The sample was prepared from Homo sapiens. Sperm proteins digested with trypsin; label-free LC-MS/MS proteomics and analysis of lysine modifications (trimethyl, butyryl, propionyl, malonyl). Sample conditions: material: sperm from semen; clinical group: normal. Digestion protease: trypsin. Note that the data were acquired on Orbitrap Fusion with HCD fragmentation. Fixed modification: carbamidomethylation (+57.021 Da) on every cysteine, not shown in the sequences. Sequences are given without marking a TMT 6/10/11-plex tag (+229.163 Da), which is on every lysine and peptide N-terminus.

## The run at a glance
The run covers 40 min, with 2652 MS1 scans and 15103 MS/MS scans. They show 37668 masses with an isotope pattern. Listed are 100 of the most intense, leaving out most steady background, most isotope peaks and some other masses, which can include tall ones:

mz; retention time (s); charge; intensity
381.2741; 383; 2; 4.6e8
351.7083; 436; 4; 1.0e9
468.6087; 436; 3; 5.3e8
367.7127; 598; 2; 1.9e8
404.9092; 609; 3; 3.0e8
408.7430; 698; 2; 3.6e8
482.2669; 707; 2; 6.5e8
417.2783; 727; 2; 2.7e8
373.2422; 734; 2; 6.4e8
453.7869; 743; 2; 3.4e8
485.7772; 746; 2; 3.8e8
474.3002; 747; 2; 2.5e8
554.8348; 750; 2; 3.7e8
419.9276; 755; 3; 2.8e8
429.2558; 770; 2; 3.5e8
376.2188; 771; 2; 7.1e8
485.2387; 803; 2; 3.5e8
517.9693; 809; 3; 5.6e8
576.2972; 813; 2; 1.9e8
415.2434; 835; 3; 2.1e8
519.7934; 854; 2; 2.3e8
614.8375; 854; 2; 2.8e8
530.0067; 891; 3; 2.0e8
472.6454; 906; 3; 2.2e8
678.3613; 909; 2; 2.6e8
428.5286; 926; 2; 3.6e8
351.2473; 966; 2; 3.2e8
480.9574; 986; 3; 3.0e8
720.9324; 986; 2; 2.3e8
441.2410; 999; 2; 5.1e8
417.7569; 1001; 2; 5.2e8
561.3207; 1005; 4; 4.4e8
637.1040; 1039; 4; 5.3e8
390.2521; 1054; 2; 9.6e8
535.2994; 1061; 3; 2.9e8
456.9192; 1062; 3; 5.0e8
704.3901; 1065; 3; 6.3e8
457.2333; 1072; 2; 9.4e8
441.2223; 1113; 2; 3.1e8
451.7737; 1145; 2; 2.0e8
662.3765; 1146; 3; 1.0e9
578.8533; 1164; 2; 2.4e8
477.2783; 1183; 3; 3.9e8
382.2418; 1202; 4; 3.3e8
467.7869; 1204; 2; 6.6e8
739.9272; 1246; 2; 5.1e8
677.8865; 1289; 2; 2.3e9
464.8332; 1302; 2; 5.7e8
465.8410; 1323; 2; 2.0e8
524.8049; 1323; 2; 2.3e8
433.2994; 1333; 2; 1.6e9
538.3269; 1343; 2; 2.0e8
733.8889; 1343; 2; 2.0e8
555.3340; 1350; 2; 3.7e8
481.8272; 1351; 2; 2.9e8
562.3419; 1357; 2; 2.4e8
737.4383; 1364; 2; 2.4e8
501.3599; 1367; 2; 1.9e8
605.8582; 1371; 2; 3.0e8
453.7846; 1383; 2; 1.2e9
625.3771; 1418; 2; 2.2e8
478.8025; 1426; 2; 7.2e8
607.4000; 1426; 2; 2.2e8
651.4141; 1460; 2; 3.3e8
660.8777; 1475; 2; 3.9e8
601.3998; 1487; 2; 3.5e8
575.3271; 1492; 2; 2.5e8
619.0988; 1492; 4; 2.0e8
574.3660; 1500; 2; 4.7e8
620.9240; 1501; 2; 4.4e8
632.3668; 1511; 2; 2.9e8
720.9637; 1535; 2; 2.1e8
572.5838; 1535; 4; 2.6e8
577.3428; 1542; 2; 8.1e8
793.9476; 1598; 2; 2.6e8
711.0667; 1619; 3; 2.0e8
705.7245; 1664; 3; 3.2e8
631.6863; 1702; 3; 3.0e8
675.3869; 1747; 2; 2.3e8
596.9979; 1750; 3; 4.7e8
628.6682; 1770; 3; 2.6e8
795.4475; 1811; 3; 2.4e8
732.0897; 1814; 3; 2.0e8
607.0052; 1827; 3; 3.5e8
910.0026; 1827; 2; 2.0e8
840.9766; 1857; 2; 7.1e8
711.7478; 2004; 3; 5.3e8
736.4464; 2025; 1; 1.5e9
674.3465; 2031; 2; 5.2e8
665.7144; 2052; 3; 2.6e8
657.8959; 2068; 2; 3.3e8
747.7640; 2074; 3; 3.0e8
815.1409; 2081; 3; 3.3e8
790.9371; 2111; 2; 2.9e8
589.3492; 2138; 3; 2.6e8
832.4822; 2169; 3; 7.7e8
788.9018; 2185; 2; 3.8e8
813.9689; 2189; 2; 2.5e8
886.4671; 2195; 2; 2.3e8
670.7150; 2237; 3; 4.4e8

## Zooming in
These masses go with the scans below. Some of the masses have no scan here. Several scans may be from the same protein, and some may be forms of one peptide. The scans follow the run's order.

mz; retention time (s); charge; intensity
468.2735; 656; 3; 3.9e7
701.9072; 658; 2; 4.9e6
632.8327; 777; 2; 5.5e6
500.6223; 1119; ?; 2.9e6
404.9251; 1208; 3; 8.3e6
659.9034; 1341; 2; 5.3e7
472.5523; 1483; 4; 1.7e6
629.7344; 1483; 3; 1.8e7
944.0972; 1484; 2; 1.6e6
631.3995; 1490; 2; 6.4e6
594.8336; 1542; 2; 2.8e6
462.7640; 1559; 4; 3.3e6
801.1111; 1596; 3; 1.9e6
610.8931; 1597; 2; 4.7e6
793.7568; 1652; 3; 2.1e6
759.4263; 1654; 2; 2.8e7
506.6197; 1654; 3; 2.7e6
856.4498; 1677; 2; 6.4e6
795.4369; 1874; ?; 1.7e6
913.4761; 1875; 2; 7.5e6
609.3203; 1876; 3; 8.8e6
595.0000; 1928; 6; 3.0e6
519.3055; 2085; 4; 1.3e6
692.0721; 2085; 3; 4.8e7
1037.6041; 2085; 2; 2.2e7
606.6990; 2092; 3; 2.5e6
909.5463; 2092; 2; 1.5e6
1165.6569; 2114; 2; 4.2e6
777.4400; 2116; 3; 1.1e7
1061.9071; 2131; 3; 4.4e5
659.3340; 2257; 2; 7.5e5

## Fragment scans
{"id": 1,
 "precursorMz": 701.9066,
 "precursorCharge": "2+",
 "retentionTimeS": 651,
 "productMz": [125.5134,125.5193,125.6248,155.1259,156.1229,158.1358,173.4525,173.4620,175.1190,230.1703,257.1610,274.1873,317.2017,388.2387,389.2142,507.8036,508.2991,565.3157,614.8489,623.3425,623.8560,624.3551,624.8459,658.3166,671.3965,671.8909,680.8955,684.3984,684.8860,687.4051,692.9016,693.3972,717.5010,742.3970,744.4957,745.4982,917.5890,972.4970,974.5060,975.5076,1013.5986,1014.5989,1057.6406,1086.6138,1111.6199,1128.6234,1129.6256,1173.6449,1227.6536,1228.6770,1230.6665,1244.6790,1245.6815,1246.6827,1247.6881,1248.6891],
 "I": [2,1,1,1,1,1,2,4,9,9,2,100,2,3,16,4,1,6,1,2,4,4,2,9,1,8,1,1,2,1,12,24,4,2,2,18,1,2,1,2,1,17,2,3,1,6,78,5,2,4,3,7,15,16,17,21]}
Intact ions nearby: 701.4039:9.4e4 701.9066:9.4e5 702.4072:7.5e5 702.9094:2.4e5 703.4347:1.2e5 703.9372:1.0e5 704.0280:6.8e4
Fragment assignments:
mz,ion
175.1190,y(1) +R
274.1873,y(2) +V
389.2142,y(3) +D
658.3166,y(6) +PGD
1086.6138,y(8) +AK
317.2017,b(1) +S
388.2387,b(2) +A
745.4982,b(3) +K
1014.5989,b(6) +PGD
507.8036,b(6)++
1129.6256,b(7) +D
565.3157,b(7)++
614.8489,b(8)++ +V
257.1610,y(2)-NH3
1111.6199,b(7)-H2O
717.5010,a(3)
692.9016,p-H2O++
693.3972,p-NH3++
230.1703,whole tag
First choice: SAKPGDDVR (confidence 99%)

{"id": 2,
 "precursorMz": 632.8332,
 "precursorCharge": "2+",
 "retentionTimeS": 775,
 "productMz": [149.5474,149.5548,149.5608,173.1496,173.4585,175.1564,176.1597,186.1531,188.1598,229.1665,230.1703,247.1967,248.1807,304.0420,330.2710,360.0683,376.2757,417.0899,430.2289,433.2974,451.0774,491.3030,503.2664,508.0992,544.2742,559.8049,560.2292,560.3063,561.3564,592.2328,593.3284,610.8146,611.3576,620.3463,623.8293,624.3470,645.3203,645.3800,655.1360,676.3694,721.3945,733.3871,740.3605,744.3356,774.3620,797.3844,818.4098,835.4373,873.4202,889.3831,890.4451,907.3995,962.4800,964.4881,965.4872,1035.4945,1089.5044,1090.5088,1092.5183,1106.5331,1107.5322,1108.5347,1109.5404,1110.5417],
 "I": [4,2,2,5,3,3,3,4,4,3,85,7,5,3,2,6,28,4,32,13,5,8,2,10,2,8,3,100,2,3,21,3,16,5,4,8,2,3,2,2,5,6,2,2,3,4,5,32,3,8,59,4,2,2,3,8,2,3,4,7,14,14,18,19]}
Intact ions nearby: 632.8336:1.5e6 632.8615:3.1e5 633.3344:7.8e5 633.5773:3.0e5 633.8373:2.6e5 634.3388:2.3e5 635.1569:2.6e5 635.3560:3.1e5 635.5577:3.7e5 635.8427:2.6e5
Fragment assignments:
mz,ion
376.2757,y(1) +K
491.3030,y(2) +D
620.3463,y(3) +E
721.3945,y(4) +T
544.2742,b(3) +CPG
645.3203,b(4) +T
774.3620,b(5) +E
889.3831,b(6) +D
623.8293,p-H2O++
230.1703,whole tag
First choice: CPGTEDK (confidence 50%) or something unlisted (confidence 50%)

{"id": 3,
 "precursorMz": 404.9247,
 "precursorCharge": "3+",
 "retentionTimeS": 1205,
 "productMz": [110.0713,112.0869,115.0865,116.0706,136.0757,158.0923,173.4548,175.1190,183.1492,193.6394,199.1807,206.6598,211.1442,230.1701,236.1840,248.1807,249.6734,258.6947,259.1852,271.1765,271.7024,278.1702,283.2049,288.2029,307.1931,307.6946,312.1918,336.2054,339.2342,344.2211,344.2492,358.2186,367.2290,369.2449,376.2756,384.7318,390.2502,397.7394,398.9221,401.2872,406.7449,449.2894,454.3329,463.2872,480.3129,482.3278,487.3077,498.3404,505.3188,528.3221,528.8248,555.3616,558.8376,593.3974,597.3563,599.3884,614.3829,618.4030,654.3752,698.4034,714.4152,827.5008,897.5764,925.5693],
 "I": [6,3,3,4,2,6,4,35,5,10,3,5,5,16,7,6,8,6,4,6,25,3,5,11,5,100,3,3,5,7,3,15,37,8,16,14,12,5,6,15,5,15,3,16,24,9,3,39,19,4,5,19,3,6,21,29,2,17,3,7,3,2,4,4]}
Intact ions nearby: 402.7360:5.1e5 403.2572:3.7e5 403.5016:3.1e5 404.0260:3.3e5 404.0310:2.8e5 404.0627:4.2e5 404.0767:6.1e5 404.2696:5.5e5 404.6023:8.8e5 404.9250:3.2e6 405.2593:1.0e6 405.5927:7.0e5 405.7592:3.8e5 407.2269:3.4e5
Fragment assignments:
mz,ion
175.1190,y(1) +R
288.2029,y(2) +L
401.2872,y(3) +L
498.3404,y(4) +P
249.6734,y(4)++
599.3884,y(5) +T
714.4152,y(6) +D
827.5008,y(7) +L
193.6394,b(1)++ +R
614.3829,b(3) +LD
307.6946,b(3)++
358.2186,b(4)++ +T
406.7449,b(5)++ +P
925.5693,b(6) +L
463.2872,b(6)++
158.0923,y(1)-NH3
271.1765,y(2)-NH3
482.3278,b(2)-NH3
597.3563,b(3)-NH3
698.4034,b(4)-NH3
397.7394,b(5)-H2O++
897.5764,a(6)
398.9221,p-H2O+++
183.1492,PL-CO internal
211.1442,PL internal
312.1918,TPL internal
112.0869,immonium R-NH3
230.1701,whole tag
First choice: RLDTPLLR (confidence 99%)

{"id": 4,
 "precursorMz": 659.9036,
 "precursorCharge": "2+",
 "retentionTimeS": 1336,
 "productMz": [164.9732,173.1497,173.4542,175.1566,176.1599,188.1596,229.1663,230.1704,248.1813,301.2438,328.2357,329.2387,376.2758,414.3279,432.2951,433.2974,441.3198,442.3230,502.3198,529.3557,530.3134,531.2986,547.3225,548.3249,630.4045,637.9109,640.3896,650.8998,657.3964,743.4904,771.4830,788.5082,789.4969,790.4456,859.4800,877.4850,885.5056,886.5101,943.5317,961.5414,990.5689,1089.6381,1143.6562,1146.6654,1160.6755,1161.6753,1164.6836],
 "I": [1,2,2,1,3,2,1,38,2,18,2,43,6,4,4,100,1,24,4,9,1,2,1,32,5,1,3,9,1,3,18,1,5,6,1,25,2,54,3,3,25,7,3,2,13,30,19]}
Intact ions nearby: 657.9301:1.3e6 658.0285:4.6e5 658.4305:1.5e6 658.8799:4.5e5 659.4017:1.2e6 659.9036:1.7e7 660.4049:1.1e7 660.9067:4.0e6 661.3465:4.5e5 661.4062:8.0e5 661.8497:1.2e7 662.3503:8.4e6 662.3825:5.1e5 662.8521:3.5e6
Fragment assignments: nothing assigned
First choice: no confident match

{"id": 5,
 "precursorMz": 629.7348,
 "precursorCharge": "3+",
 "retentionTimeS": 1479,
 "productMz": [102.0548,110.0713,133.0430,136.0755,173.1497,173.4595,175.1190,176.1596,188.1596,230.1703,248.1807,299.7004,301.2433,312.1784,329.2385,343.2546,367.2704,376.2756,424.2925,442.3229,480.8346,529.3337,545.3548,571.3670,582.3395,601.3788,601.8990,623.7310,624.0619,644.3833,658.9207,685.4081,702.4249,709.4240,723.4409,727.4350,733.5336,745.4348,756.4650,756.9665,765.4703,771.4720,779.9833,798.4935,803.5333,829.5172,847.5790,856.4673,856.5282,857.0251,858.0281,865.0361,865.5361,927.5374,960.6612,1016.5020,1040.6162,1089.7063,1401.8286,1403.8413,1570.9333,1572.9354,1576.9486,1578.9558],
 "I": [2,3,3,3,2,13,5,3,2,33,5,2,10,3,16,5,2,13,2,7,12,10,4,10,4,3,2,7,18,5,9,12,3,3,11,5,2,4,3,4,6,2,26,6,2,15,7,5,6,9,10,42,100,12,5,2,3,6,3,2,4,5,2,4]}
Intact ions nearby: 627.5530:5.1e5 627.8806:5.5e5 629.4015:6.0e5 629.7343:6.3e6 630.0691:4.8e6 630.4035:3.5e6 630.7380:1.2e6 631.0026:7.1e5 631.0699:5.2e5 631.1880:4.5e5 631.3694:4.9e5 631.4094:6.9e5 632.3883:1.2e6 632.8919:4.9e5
Fragment assignments:
mz,ion
376.2756,y(1) +K
733.5336,y(2) +K
367.2704,y(2)++
847.5790,y(3) +N
424.2925,y(3)++
960.6612,y(4) +L
480.8346,y(4)++
1089.7063,y(5) +E
545.3548,y(5)++
601.8990,y(6)++ +I
658.9207,y(7)++ +N
723.4409,y(8)++ +E
779.9833,y(9)++ +L
329.2385,b(1) +V
442.3229,b(2) +L
571.3670,b(3) +E
685.4081,b(4) +N
798.4935,b(5) +I
927.5374,b(6) +E
1040.6162,b(7) +L
756.4650,b(9)++ +NK
771.4720,y(9)-NH3++
301.2433,a(1)
623.7310,p-H2O+++
624.0619,p-NH3+++
102.0548,immonium E
230.1703,whole tag
756.9665,b(9)++ isotope
First choice: VLENIELNKK (confidence 99%)

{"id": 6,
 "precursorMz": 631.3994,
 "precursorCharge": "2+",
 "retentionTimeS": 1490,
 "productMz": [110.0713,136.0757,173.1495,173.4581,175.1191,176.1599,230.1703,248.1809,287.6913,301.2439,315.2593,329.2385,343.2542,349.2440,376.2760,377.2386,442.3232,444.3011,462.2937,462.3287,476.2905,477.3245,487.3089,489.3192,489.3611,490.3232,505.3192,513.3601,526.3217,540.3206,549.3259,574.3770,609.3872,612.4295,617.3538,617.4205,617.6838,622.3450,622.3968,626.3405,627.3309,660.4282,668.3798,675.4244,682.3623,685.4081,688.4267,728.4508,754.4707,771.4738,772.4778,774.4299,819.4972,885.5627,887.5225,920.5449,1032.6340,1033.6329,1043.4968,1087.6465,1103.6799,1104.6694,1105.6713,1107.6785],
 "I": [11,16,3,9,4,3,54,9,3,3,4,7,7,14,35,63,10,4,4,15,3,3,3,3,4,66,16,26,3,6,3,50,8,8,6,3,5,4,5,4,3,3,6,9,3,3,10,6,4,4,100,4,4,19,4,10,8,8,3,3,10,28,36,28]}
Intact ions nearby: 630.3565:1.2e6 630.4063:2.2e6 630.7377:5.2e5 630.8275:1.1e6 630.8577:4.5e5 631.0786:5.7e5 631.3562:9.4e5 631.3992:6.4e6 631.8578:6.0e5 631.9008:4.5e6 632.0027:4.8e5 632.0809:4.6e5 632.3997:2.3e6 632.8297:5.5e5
Fragment assignments:
mz,ion
376.2760,y(1) +K
477.3245,y(2) +T
574.3770,y(3) +P
675.4244,y(4) +T
772.4778,y(5) +P
885.5627,y(6) +L
377.2386,b(1) +F
490.3232,b(2) +L
688.4267,b(4) +PT
754.4707,y(5)-H2O
349.2440,a(1)
462.3287,a(2)
660.4282,a(4)
622.3968,p-H2O++
230.1703,whole tag
First choice: FLPTPTK (confidence 99%)

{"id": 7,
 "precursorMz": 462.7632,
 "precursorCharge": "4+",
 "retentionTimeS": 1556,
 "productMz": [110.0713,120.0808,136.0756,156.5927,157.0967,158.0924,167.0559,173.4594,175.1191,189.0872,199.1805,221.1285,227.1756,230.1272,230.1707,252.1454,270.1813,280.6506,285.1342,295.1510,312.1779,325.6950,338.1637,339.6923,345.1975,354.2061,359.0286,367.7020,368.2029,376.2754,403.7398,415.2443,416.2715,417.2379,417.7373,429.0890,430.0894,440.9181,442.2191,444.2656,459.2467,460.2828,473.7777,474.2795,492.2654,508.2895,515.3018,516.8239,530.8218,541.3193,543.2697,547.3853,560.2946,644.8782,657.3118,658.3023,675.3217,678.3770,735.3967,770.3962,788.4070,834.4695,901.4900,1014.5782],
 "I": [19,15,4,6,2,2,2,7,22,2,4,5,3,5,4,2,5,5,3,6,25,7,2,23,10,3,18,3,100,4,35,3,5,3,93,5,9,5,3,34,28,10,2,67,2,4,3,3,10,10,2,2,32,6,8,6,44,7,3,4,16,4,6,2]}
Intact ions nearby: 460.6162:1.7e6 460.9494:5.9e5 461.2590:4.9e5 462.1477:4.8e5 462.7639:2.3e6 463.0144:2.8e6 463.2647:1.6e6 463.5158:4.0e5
Fragment assignments:
mz,ion
175.1191,y(1) +R
312.1779,y(2) +H
156.5927,y(2)++
459.2467,y(3) +F
230.1272,y(3)++
560.2946,y(4) +T
280.6506,y(4)++
675.3217,y(5) +D
338.1637,y(5)++
788.4070,y(6) +L
901.4900,y(7) +L
1014.5782,y(8) +L
345.1975,b(1) +D
444.2656,b(2) +V
541.3193,b(3) +P
678.3770,b(4) +H
339.6923,b(4)++
735.3967,b(5) +G
368.2029,b(5)++
834.4695,b(6) +V
417.7373,b(6)++
474.2795,b(7)++ +L
530.8218,b(8)++ +L
644.8782,b(10)++ +LD
158.0924,y(1)-NH3
295.1510,y(2)-NH3
442.2191,y(3)-NH3
543.2697,y(4)-NH3
657.3118,y(5)-H2O
770.3962,y(6)-H2O
416.2715,a(2)
157.0967,GV internal
199.1805,LL-CO internal
227.1756,LL internal
270.1813,GVL internal
285.1342,FH internal
110.0713,immonium H
120.0808,immonium F
230.1707,whole tag
First choice: DVPHGVLLLDTFHR (confidence 99%)

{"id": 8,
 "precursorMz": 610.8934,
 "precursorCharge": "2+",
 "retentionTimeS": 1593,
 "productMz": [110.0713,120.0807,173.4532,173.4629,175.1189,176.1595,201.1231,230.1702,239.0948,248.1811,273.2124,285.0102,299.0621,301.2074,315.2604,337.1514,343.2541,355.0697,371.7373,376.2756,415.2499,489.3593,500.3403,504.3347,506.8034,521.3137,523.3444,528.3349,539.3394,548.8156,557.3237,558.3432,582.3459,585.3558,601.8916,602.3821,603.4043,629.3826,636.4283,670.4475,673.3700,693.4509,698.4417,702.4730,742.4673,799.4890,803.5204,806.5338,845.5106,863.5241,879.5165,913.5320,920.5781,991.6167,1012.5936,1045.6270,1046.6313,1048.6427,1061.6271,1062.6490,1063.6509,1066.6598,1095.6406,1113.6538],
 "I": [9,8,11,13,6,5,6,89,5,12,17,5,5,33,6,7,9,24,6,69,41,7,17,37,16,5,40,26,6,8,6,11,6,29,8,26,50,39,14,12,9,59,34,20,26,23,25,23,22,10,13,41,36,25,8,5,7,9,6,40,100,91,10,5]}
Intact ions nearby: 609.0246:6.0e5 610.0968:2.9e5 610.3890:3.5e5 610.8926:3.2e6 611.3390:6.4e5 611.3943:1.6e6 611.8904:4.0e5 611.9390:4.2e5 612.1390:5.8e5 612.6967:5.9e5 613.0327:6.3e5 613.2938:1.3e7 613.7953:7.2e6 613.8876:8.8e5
Fragment assignments:
mz,ion
376.2756,y(1) +K
523.3444,y(2) +F
636.4283,y(3) +I
693.4509,y(4) +G
806.5338,y(5) +L
920.5781,y(6) +N
301.2074,b(1) +A
415.2499,b(2) +N
528.3349,b(3) +L
585.3558,b(4) +G
698.4417,b(5) +I
845.5106,b(6) +F
273.2124,a(1)
500.3403,a(3)
670.4475,a(5)
601.8916,p-H2O++
602.3821,p-NH3++
120.0807,immonium F
230.1702,whole tag
First choice: ANLGIFK (confidence 99%)

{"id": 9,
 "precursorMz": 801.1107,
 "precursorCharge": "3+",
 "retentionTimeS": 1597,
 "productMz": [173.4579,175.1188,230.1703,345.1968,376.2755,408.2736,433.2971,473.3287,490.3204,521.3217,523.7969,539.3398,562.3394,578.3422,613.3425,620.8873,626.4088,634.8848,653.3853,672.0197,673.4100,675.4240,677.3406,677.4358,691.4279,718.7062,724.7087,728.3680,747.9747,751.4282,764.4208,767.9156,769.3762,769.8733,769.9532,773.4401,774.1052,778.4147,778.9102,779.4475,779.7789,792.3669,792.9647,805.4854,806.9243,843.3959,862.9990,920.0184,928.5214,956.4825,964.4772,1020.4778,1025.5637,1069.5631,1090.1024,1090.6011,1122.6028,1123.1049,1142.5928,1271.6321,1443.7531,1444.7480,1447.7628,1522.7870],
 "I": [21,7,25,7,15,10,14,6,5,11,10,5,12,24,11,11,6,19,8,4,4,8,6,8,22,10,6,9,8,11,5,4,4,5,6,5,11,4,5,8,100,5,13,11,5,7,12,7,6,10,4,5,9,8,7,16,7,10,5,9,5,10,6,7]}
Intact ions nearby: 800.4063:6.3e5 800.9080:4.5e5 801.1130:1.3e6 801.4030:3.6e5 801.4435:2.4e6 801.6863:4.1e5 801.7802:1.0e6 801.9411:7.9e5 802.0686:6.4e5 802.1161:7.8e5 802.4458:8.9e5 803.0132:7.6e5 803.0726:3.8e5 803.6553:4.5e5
Fragment assignments:
mz,ion
175.1188,y(1) +R
677.3406,y(5)
792.3669,y(6) +D
1020.4778,y(8) +LD
345.1968,b(1) +D
408.2736,b(3)++ +LK
521.3217,b(5)++ +PE
578.3422,b(6)++ +N
634.8848,b(7)++ +I
691.4279,b(8)++ +L
747.9747,b(9)++ +L
805.4854,b(10)++ +D
862.9990,b(11)++ +D
920.0184,b(12)++ +N
613.3425,y(5)-CH4SO
728.3680,y(6)-CH4SO
843.3959,y(7)-CH4SO
956.4825,y(8)-CH4SO
1069.5631,y(9)-CH4SO
1522.7870,y(13)-CH4SO
779.7789,p-CH4SO+++
230.1703,whole tag
First choice: DLKPENILLDDNM(+15.99)QIR (confidence 99%)

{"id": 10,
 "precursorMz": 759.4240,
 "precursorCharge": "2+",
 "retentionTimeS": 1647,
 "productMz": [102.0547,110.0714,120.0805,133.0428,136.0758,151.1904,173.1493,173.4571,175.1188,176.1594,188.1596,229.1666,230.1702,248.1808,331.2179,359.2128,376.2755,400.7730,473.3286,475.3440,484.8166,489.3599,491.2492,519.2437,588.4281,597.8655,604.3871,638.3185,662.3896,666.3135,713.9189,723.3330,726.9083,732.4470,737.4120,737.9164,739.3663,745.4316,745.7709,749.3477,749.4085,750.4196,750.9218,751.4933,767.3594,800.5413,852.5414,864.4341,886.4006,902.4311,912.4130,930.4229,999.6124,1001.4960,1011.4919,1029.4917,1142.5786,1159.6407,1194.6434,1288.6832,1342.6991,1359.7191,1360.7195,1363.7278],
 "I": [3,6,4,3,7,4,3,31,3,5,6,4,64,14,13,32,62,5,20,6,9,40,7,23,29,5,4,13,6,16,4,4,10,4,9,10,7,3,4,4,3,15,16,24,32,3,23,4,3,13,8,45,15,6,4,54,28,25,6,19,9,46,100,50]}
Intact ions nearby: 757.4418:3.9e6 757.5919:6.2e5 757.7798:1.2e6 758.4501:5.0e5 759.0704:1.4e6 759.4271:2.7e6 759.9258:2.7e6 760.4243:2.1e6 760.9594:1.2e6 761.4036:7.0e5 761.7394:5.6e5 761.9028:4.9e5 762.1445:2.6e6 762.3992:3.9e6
Fragment assignments:
mz,ion
376.2755,y(1) +K
489.3599,y(2) +L
588.4281,y(3) +V
751.4933,y(4) +Y
852.5414,y(5) +T
999.6124,y(6) +F
1159.6407,y(7) +C
359.2128,b(1) +E
519.2437,b(2) +C
666.3135,b(3) +F
767.3594,b(4) +T
930.4229,b(5) +Y
1029.4917,b(6) +V
1142.5786,b(7) +L
749.3477,b(4)-H2O
912.4130,b(5)-H2O
331.2179,a(1)
491.2492,a(2)
638.3185,a(3)
739.3663,a(4)
902.4311,a(5)
1001.4960,a(6)
750.4196,p-H2O++
102.0547,immonium E
120.0805,immonium F
133.0428,immonium C(cam)
136.0758,immonium Y
230.1702,whole tag
750.9218,p-H2O++ isotope
First choice: ECFTYVLK (confidence 99%)

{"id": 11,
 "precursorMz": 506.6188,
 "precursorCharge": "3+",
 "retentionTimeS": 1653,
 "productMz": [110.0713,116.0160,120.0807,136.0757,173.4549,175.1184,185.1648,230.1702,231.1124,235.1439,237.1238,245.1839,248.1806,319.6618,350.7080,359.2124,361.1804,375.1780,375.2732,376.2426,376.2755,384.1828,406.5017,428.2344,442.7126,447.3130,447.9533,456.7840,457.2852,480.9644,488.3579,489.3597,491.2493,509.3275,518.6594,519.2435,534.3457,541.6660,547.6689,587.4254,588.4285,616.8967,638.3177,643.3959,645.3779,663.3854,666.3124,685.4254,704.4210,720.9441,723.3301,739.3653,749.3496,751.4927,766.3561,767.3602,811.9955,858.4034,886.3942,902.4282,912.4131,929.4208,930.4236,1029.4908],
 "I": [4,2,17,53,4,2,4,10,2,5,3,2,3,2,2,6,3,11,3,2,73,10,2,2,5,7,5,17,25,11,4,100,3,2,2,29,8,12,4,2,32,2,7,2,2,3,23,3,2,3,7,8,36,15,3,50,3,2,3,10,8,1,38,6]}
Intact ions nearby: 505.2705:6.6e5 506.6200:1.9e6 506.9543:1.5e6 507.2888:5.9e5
Same neutral mass as scan 10, in a different charge state and at about the same time. Shared peaks include that scan's b(3), b(4), b(5), b(6), y(1), y(2), y(3) and y(4).
Fragment assignments:
mz,ion
376.2755,y(1) +K
489.3597,y(2) +L
245.1839,y(2)++
588.4285,y(3) +V
751.4927,y(4) +Y
359.2124,b(1) +E
519.2435,b(2) +C
666.3124,b(3) +F
767.3602,b(4) +T
930.4236,b(5) +Y
1029.4908,b(6) +V
749.3496,b(4)-H2O
912.4131,b(5)-H2O
491.2493,a(2)
638.3177,a(3)
739.3653,a(4)
902.4282,a(5)
120.0807,immonium F
136.0757,immonium Y
230.1702,whole tag
First choice: ECFTYVLK (confidence 99%)

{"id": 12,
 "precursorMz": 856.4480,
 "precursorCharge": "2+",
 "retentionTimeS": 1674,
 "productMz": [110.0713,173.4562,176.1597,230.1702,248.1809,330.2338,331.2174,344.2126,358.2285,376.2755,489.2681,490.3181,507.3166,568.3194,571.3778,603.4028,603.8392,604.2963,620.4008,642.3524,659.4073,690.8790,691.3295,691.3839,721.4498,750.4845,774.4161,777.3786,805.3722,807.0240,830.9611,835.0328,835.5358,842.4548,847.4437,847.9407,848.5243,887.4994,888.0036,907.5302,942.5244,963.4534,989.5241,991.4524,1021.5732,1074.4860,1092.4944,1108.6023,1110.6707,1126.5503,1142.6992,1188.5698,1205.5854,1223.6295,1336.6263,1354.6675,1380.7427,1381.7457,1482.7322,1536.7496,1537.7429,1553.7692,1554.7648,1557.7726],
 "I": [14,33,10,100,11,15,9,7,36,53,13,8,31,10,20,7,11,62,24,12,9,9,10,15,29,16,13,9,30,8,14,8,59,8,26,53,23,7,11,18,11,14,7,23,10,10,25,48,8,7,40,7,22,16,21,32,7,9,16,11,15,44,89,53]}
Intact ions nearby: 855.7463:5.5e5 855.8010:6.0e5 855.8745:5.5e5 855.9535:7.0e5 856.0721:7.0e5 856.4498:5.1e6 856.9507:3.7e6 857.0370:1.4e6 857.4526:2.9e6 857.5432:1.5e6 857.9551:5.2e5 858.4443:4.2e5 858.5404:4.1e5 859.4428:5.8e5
Fragment assignments:
mz,ion
376.2755,y(1) +K
507.3166,y(2) +M
620.4008,y(3) +L
721.4498,y(4) +T
907.5302,y(5) +W
1021.5732,y(6) +N
1108.6023,y(7) +S
1223.6295,y(8) +D
1354.6675,y(9) +M
358.2285,b(1) +Q
489.2681,b(2) +M
604.2963,b(3) +D
691.3295,b(4) +S
805.3722,b(5) +N
991.4524,b(6) +W
1092.4944,b(7) +T
1205.5854,b(8) +L
1336.6263,b(9) +M
1074.4860,b(7)-H2O
330.2338,a(1)
777.3786,a(5)
963.4534,a(6)
847.4437,p-H2O++
847.9407,p-NH3++
230.1702,whole tag
First choice: QMDSNWTLMK (confidence 99%)

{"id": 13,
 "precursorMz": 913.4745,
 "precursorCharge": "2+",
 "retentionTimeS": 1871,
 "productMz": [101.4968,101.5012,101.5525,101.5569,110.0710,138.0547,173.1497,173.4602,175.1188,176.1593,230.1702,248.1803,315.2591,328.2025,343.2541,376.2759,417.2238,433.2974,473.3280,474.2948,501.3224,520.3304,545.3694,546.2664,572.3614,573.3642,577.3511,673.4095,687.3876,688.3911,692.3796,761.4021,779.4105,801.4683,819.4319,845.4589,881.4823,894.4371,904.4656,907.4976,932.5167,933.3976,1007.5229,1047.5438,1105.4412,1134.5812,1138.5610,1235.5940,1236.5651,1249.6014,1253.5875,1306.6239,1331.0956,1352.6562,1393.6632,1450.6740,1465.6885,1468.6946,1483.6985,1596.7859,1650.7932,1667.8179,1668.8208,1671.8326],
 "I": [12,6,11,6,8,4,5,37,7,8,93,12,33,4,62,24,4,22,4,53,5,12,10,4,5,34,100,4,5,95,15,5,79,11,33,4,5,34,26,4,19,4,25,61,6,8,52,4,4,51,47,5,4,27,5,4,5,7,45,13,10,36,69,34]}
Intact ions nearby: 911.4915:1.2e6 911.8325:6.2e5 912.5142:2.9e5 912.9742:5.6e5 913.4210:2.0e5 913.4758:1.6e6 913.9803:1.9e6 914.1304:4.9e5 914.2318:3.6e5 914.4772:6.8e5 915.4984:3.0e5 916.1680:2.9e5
Fragment assignments:
mz,ion
376.2759,y(1) +K
433.2974,y(2) +G
520.3304,y(3) +S
577.3511,y(4) +G
692.3796,y(5) +D
779.4105,y(6) +S
894.4371,y(7) +D
1007.5229,y(8) +L
1138.5610,y(9) +M
1253.5875,y(10) +D
1352.6562,y(11) +V
1483.6985,y(12) +M
343.2541,b(1) +I
474.2948,b(2) +M
573.3642,b(3) +V
688.3911,b(4) +D
819.4319,b(5) +M
932.5167,b(6) +L
1047.5438,b(7) +D
1134.5812,b(8) +S
1249.6014,b(9) +D
1306.6239,b(10) +G
1393.6632,b(11) +S
1450.6740,b(12) +G
761.4021,y(6)-H2O
1236.5651,y(10)-NH3
1465.6885,y(12)-H2O
315.2591,a(1)
545.3694,a(3)
904.4656,p-H2O++
230.1702,whole tag
First choice: IMVDMLDSDGSGK (confidence 99%)

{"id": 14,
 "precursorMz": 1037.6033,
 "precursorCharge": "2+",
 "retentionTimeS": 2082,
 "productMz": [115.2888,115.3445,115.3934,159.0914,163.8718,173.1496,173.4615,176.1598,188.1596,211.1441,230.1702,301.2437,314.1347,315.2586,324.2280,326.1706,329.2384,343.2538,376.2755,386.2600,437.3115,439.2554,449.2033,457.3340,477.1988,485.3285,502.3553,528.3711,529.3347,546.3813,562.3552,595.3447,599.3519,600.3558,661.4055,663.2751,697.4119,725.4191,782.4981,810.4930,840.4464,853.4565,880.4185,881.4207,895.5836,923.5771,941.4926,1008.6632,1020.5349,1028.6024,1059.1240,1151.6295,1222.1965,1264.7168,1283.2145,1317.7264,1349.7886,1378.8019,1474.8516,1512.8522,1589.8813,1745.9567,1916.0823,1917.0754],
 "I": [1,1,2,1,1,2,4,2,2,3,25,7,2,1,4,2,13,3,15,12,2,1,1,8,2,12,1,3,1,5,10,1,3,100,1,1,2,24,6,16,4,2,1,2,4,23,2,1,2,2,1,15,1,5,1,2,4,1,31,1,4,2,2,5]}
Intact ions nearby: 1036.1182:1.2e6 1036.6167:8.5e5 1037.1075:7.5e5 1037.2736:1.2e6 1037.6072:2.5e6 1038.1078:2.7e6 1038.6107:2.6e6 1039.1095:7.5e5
Fragment assignments:
mz,ion
376.2755,y(1) +K
562.3552,y(2) +W
725.4191,y(3) +Y
840.4464,y(4) +D
941.4926,y(5) +T
1151.6295,y(7) +IP
1264.7168,y(8) +I
1474.8516,y(10) +PL
1589.8813,y(11) +D
1745.9567,y(13) +GV
329.2384,b(1) +V
386.2600,b(2) +G
485.3285,b(3) +V
600.3558,b(4) +D
697.4119,b(5) +P
810.4930,b(6) +L
923.5771,b(7) +I
1349.7886,b(11)
1512.8522,b(12) +Y
1020.5349,y(6)-H2O
301.2437,a(1)
457.3340,a(3)
782.4981,a(6)
895.5836,a(7)
1028.6024,p-H2O++
211.1441,PL internal
314.1347,PTD internal
324.2280,PLI internal
326.1706,DPL internal
437.3115,PLII internal
439.2554,DPLI internal
477.1988,PTDY internal
663.2751,PTDYW internal
159.0914,immonium W
230.1702,whole tag
First choice: VGVDPLIIPTDYWK (confidence 99%)

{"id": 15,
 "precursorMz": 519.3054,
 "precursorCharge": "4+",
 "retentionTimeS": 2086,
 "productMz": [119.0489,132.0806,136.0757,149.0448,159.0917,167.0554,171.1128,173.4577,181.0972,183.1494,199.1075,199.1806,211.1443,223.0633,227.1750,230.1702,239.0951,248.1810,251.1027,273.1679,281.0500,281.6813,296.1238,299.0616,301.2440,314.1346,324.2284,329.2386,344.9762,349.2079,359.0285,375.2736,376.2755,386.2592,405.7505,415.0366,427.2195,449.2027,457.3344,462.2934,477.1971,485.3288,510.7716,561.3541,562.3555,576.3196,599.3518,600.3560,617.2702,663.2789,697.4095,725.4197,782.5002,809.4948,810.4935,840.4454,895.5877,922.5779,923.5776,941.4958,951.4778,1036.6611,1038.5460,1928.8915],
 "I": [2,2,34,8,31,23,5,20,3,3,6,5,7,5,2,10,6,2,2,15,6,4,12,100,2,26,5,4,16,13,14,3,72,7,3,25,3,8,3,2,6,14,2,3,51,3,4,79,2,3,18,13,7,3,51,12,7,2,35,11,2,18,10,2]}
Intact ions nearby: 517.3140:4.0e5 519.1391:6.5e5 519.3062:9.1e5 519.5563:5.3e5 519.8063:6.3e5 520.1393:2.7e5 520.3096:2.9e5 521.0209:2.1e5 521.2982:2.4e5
Same neutral mass as scan 14, in a different charge state and at about the same time. Recurring here: that scan's b(5), b(6), b(7), y(1), y(2), y(3), y(4) and y(5).
Fragment assignments:
mz,ion
376.2755,y(1) +K
562.3555,y(2) +W
281.6813,y(2)++
725.4197,y(3) +Y
840.4454,y(4) +D
941.4958,y(5) +T
1038.5460,y(6) +P
576.3196,y(7)++ +I
329.2386,b(1) +V
386.2592,b(2) +G
485.3288,b(3) +V
600.3560,b(4) +D
697.4095,b(5) +P
810.4935,b(6) +L
923.5776,b(7) +I
1036.6611,b(8) +I
273.1679,y(2)-NH3++
510.7716,y(6)-H2O++
301.2440,a(1)
457.3344,a(3)
782.5002,a(6)
895.5877,a(7)
171.1128,PT-CO internal
181.0972,PT-H2O internal
183.1494,PL-CO internal
199.1075,PT internal
199.1806,LI-CO internal
211.1443,PL internal
227.1750,LI internal
296.1238,PTD-H2O internal
314.1346,PTD internal
324.2284,PLI internal
427.2195,IPTD internal
477.1971,PTDY internal
663.2789,PTDYW internal
136.0757,immonium Y
159.0917,immonium W
230.1702,whole tag
First choice: VGVDPLIIPTDYWK (confidence 99%)

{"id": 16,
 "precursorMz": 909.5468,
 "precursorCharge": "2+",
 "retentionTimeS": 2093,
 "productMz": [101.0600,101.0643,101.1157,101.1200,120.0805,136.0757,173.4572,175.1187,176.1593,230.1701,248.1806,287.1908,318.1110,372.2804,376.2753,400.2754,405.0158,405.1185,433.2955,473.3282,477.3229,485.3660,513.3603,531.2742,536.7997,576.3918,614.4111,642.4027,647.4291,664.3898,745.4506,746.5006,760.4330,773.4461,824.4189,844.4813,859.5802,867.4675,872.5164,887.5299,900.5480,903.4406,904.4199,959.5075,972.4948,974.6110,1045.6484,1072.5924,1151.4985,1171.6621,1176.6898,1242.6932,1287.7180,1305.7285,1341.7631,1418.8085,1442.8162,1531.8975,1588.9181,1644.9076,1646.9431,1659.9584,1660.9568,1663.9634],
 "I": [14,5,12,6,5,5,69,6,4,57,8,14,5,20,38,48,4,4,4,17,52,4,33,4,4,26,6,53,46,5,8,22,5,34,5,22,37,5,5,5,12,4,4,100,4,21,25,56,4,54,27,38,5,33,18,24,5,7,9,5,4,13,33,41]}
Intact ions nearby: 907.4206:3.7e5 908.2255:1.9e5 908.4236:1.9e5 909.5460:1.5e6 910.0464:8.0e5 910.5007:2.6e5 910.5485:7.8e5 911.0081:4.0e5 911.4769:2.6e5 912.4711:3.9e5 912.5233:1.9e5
Fragment assignments:
mz,ion
376.2753,y(1) +K
477.3229,y(2) +T
576.3918,y(3) +V
647.4291,y(4) +A
746.5006,y(5) +V
859.5802,y(6) +L
974.6110,y(7) +D
1045.6484,y(8) +A
1176.6898,y(9) +M
1305.7285,y(10) +E
1418.8085,y(11) +I
1531.8975,y(12) +I
287.1908,b(1) +G
400.2754,b(2) +I
513.3603,b(3) +I
642.4027,b(4) +E
773.4461,b(5) +M
844.4813,b(6) +A
959.5075,b(7) +D
1072.5924,b(8) +L
1171.6621,b(9) +V
1242.6932,b(10) +A
1341.7631,b(11) +V
1442.8162,b(12) +T
1287.7180,y(10)-H2O
372.2804,a(2)
485.3660,a(3)
614.4111,a(4)
745.4506,a(5)
900.5480,p-H2O++
318.1110,MAD internal
230.1701,whole tag
First choice: GIIEMADLVAVTK (confidence 99%)

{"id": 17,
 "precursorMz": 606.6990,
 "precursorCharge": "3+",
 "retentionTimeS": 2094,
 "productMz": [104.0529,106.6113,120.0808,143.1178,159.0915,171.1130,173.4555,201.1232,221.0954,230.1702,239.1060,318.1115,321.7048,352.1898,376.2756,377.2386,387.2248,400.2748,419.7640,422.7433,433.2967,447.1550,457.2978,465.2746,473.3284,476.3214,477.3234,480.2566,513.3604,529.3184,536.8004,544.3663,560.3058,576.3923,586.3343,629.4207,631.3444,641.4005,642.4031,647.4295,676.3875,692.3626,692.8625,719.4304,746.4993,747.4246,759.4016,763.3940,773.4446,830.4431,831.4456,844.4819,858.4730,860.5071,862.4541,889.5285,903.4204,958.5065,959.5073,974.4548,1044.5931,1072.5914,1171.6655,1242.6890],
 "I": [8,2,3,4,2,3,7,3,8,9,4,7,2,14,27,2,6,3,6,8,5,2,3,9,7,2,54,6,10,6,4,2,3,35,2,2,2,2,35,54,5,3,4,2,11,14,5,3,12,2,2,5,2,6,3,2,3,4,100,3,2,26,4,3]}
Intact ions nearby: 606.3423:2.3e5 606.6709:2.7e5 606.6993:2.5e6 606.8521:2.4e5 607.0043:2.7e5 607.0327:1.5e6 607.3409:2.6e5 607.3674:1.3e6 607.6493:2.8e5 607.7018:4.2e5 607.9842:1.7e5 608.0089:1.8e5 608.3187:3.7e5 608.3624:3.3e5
The same neutral mass as scan 16, in a different charge state and at about the same time. Shared peaks include scan 16's b(8), b(9), b(10), y(1), y(2), y(3), y(4) and y(5).
Fragment assignments:
mz,ion
376.2756,y(1) +K
477.3234,y(2) +T
576.3923,y(3) +V
647.4295,y(4) +A
746.4993,y(5) +V
400.2748,b(2) +GI
513.3604,b(3) +I
642.4031,b(4) +E
773.4446,b(5) +M
844.4819,b(6) +A
959.5073,b(7) +D
1072.5914,b(8) +L
1171.6655,b(9) +V
1242.6890,b(10) +A
629.4207,y(4)-H2O
1044.5931,a(8)
143.1178,VA-CO internal
171.1130,VA internal
201.1232,VT internal
318.1115,MAD internal
447.1550,EMAD internal
104.0529,immonium M
230.1702,whole tag
First choice: GIIEMADLVAVTK (confidence 99%)

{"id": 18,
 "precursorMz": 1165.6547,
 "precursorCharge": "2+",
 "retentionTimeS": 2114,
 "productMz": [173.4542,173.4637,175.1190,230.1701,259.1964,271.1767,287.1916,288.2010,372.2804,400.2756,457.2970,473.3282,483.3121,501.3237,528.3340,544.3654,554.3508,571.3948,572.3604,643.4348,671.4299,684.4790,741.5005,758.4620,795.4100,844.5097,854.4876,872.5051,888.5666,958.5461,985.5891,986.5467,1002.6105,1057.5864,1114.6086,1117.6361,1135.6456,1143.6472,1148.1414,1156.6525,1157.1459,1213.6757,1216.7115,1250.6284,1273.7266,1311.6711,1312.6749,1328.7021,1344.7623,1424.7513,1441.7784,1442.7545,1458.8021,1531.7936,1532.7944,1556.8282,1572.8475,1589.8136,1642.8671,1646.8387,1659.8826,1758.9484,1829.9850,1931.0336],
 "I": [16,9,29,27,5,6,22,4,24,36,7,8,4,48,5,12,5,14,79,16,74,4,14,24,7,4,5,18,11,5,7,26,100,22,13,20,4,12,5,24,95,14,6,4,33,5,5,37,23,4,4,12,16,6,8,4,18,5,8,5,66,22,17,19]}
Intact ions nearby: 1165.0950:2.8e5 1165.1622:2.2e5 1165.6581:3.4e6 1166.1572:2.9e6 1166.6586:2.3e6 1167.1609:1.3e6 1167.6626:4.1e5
Fragment assignments:
mz,ion
175.1190,y(1) +R
288.2010,y(2) +L
571.3948,y(5) +GLL
684.4790,y(6) +L
741.5005,y(7) +G
888.5666,y(8) +F
1002.6105,y(9) +N
1117.6361,y(10) +D
1216.7115,y(11) +V
1273.7266,y(12) +G
1344.7623,y(13) +A
1458.8021,y(14) +N
1572.8475,y(15) +N
1659.8826,y(16) +S
1758.9484,y(17) +V
1829.9850,y(18) +A
1931.0336,y(19) +T
287.1916,b(1) +G
400.2756,b(2) +L
501.3237,b(3) +T
572.3604,b(4) +A
671.4299,b(5) +V
758.4620,b(6) +S
872.5051,b(7) +N
986.5467,b(8) +N
1057.5864,b(9) +A
1114.6086,b(10) +G
1213.6757,b(11) +V
1328.7021,b(12) +D
1442.7545,b(13) +N
1589.8136,b(14) +F
1646.8387,b(15) +G
271.1767,y(2)-NH3
985.5891,y(9)-NH3
1441.7784,y(14)-NH3
1642.8671,y(16)-NH3
483.3121,b(3)-H2O
554.3508,b(4)-H2O
854.4876,b(7)-H2O
1311.6711,b(12)-NH3
259.1964,a(1)
372.2804,a(2)
473.3282,a(3)
544.3654,a(4)
643.4348,a(5)
844.5097,a(7)
958.5461,a(8)
1156.6525,p-H2O++
1157.1459,p-NH3++
230.1701,whole tag
1312.6749,b(12)-NH3 isotope
First choice: GLTAVSNNAGVDNFGLGLLLR (confidence 99%)

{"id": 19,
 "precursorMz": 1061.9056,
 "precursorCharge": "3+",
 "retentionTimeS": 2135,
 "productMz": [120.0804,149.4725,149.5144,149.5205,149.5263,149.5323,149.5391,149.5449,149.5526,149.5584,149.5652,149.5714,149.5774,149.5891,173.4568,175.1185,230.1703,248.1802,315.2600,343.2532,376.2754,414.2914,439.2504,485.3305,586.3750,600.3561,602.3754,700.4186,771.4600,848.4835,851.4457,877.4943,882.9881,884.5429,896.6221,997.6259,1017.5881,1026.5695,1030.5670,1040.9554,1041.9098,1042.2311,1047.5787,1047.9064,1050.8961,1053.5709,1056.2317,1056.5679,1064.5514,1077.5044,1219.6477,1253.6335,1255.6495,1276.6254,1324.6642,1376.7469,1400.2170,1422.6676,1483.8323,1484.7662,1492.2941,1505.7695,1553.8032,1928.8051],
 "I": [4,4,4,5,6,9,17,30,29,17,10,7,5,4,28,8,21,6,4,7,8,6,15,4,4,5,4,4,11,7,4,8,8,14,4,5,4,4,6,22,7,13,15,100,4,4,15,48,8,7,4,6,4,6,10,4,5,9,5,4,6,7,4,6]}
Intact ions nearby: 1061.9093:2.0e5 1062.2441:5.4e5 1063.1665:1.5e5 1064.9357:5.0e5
Fragment assignments: nothing assigned
First choice: none found

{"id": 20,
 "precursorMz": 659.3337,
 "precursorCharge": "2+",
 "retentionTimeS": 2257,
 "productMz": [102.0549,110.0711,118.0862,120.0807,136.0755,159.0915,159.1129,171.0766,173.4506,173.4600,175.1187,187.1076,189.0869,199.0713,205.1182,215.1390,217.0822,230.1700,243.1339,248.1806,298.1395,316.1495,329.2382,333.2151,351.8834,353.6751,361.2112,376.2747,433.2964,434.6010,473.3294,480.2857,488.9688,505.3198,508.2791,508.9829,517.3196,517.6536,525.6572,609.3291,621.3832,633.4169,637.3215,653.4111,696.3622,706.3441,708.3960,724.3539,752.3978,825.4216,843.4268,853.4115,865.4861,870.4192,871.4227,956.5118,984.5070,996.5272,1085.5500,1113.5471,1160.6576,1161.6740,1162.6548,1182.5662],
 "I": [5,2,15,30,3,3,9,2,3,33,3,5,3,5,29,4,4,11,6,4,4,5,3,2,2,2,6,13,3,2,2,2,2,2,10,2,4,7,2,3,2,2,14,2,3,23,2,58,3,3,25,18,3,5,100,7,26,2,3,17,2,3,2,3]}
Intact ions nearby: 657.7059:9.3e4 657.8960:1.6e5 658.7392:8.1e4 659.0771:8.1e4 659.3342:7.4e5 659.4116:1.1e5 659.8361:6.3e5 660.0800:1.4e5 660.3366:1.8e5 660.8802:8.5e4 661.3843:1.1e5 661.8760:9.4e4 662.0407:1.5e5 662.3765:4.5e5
Fragment assignments:
mz,ion
118.0862,y(1) +V
205.1182,y(2) +S
361.2112,b(1) +M
508.2791,b(2) +F
637.3215,b(3) +E
724.3539,b(4) +S
871.4227,b(5) +F
984.5070,b(6) +I
1113.5471,b(7) +E
187.1076,y(2)-H2O
316.1495,y(3)-H2O
706.3441,b(4)-H2O
853.4115,b(5)-H2O
1182.5662,b(8)-H2O
333.2151,a(1)
480.2857,a(2)
609.3291,a(3)
696.3622,a(4)
843.4268,a(5)
956.5118,a(6)
1085.5500,a(7)
189.0869,ES-CO internal
199.0713,ES-H2O internal
215.1390,IE-CO internal
217.0822,ES internal
243.1339,IE internal
102.0549,immonium E
120.0807,immonium F
230.1700,whole tag
First choice: MFESFIESV (confidence 99%)

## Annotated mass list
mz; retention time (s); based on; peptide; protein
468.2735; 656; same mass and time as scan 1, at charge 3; SAKPGDDVR; OXCT1
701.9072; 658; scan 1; SAKPGDDVR; OXCT1
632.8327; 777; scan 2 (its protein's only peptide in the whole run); CPGTEDK (uncertain); ISM2 (or a close relative), if the peptide is right (rests on one peptide)
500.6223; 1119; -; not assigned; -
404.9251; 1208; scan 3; RLDTPLLR; DNAH2
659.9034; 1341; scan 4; not assigned; -
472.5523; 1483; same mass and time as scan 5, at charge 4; VLENIELNKK; EIF3L
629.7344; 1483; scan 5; VLENIELNKK; EIF3L
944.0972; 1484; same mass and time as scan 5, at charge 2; VLENIELNKK; EIF3L
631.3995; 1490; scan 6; FLPTPTK; DNAH2
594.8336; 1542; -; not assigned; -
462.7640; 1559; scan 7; DVPHGVLLLDTFHR; DNAH2
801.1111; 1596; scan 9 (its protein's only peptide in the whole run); DLKPENILLDDNM(+15.99)QIR; PHKG2 (rests on one peptide)
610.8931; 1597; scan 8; ANLGIFK; DNAH2
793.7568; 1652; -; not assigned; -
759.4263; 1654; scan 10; ECFTYVLK; XPNPEP1
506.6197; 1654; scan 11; ECFTYVLK; XPNPEP1
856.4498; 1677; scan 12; QMDSNWTLMK; XPNPEP1
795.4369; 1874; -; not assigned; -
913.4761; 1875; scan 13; IMVDMLDSDGSGK; CAPN2
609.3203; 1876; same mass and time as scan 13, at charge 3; IMVDMLDSDGSGK; CAPN2
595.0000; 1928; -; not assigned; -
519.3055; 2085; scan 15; VGVDPLIIPTDYWK; XPNPEP1
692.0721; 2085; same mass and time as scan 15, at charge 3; VGVDPLIIPTDYWK; XPNPEP1
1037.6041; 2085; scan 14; VGVDPLIIPTDYWK; XPNPEP1
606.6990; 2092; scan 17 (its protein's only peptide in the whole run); GIIEMADLVAVTK; MMAA (rests on one peptide)
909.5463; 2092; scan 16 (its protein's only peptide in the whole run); GIIEMADLVAVTK; MMAA (rests on one peptide)
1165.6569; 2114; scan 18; GLTAVSNNAGVDNFGLGLLLR; OXCT1
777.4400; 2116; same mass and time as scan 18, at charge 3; GLTAVSNNAGVDNFGLGLLLR; OXCT1
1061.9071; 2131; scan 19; not assigned; -
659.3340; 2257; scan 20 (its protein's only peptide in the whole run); MFESFIESV; PRKAR2A (rests on one peptide)

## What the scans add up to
- Scans 1 and 18: 2 peptides of Succinyl-CoA:3-ketoacid coenzyme A transferase 1, mitochondrial (OXCT1, P55809). These scans cover residues 84-104 and 294-302 of its 520 residues.
- Scans 3, 6, 7 and 8: 4 peptides of Dynein axonemal heavy chain 2 (DNAH2, Q9P225). These scans cover residues 484-497, 613-620, 1205-1211 and 2603-2609 of its 4427 residues.
- Scans 10, 11, 12, 14 and 15: 3 peptides of Xaa-Pro aminopeptidase 1 (XPNPEP1, Q9NQW7). These scans cover residues 85-94, 117-130 and 442-449 of its 623 residues.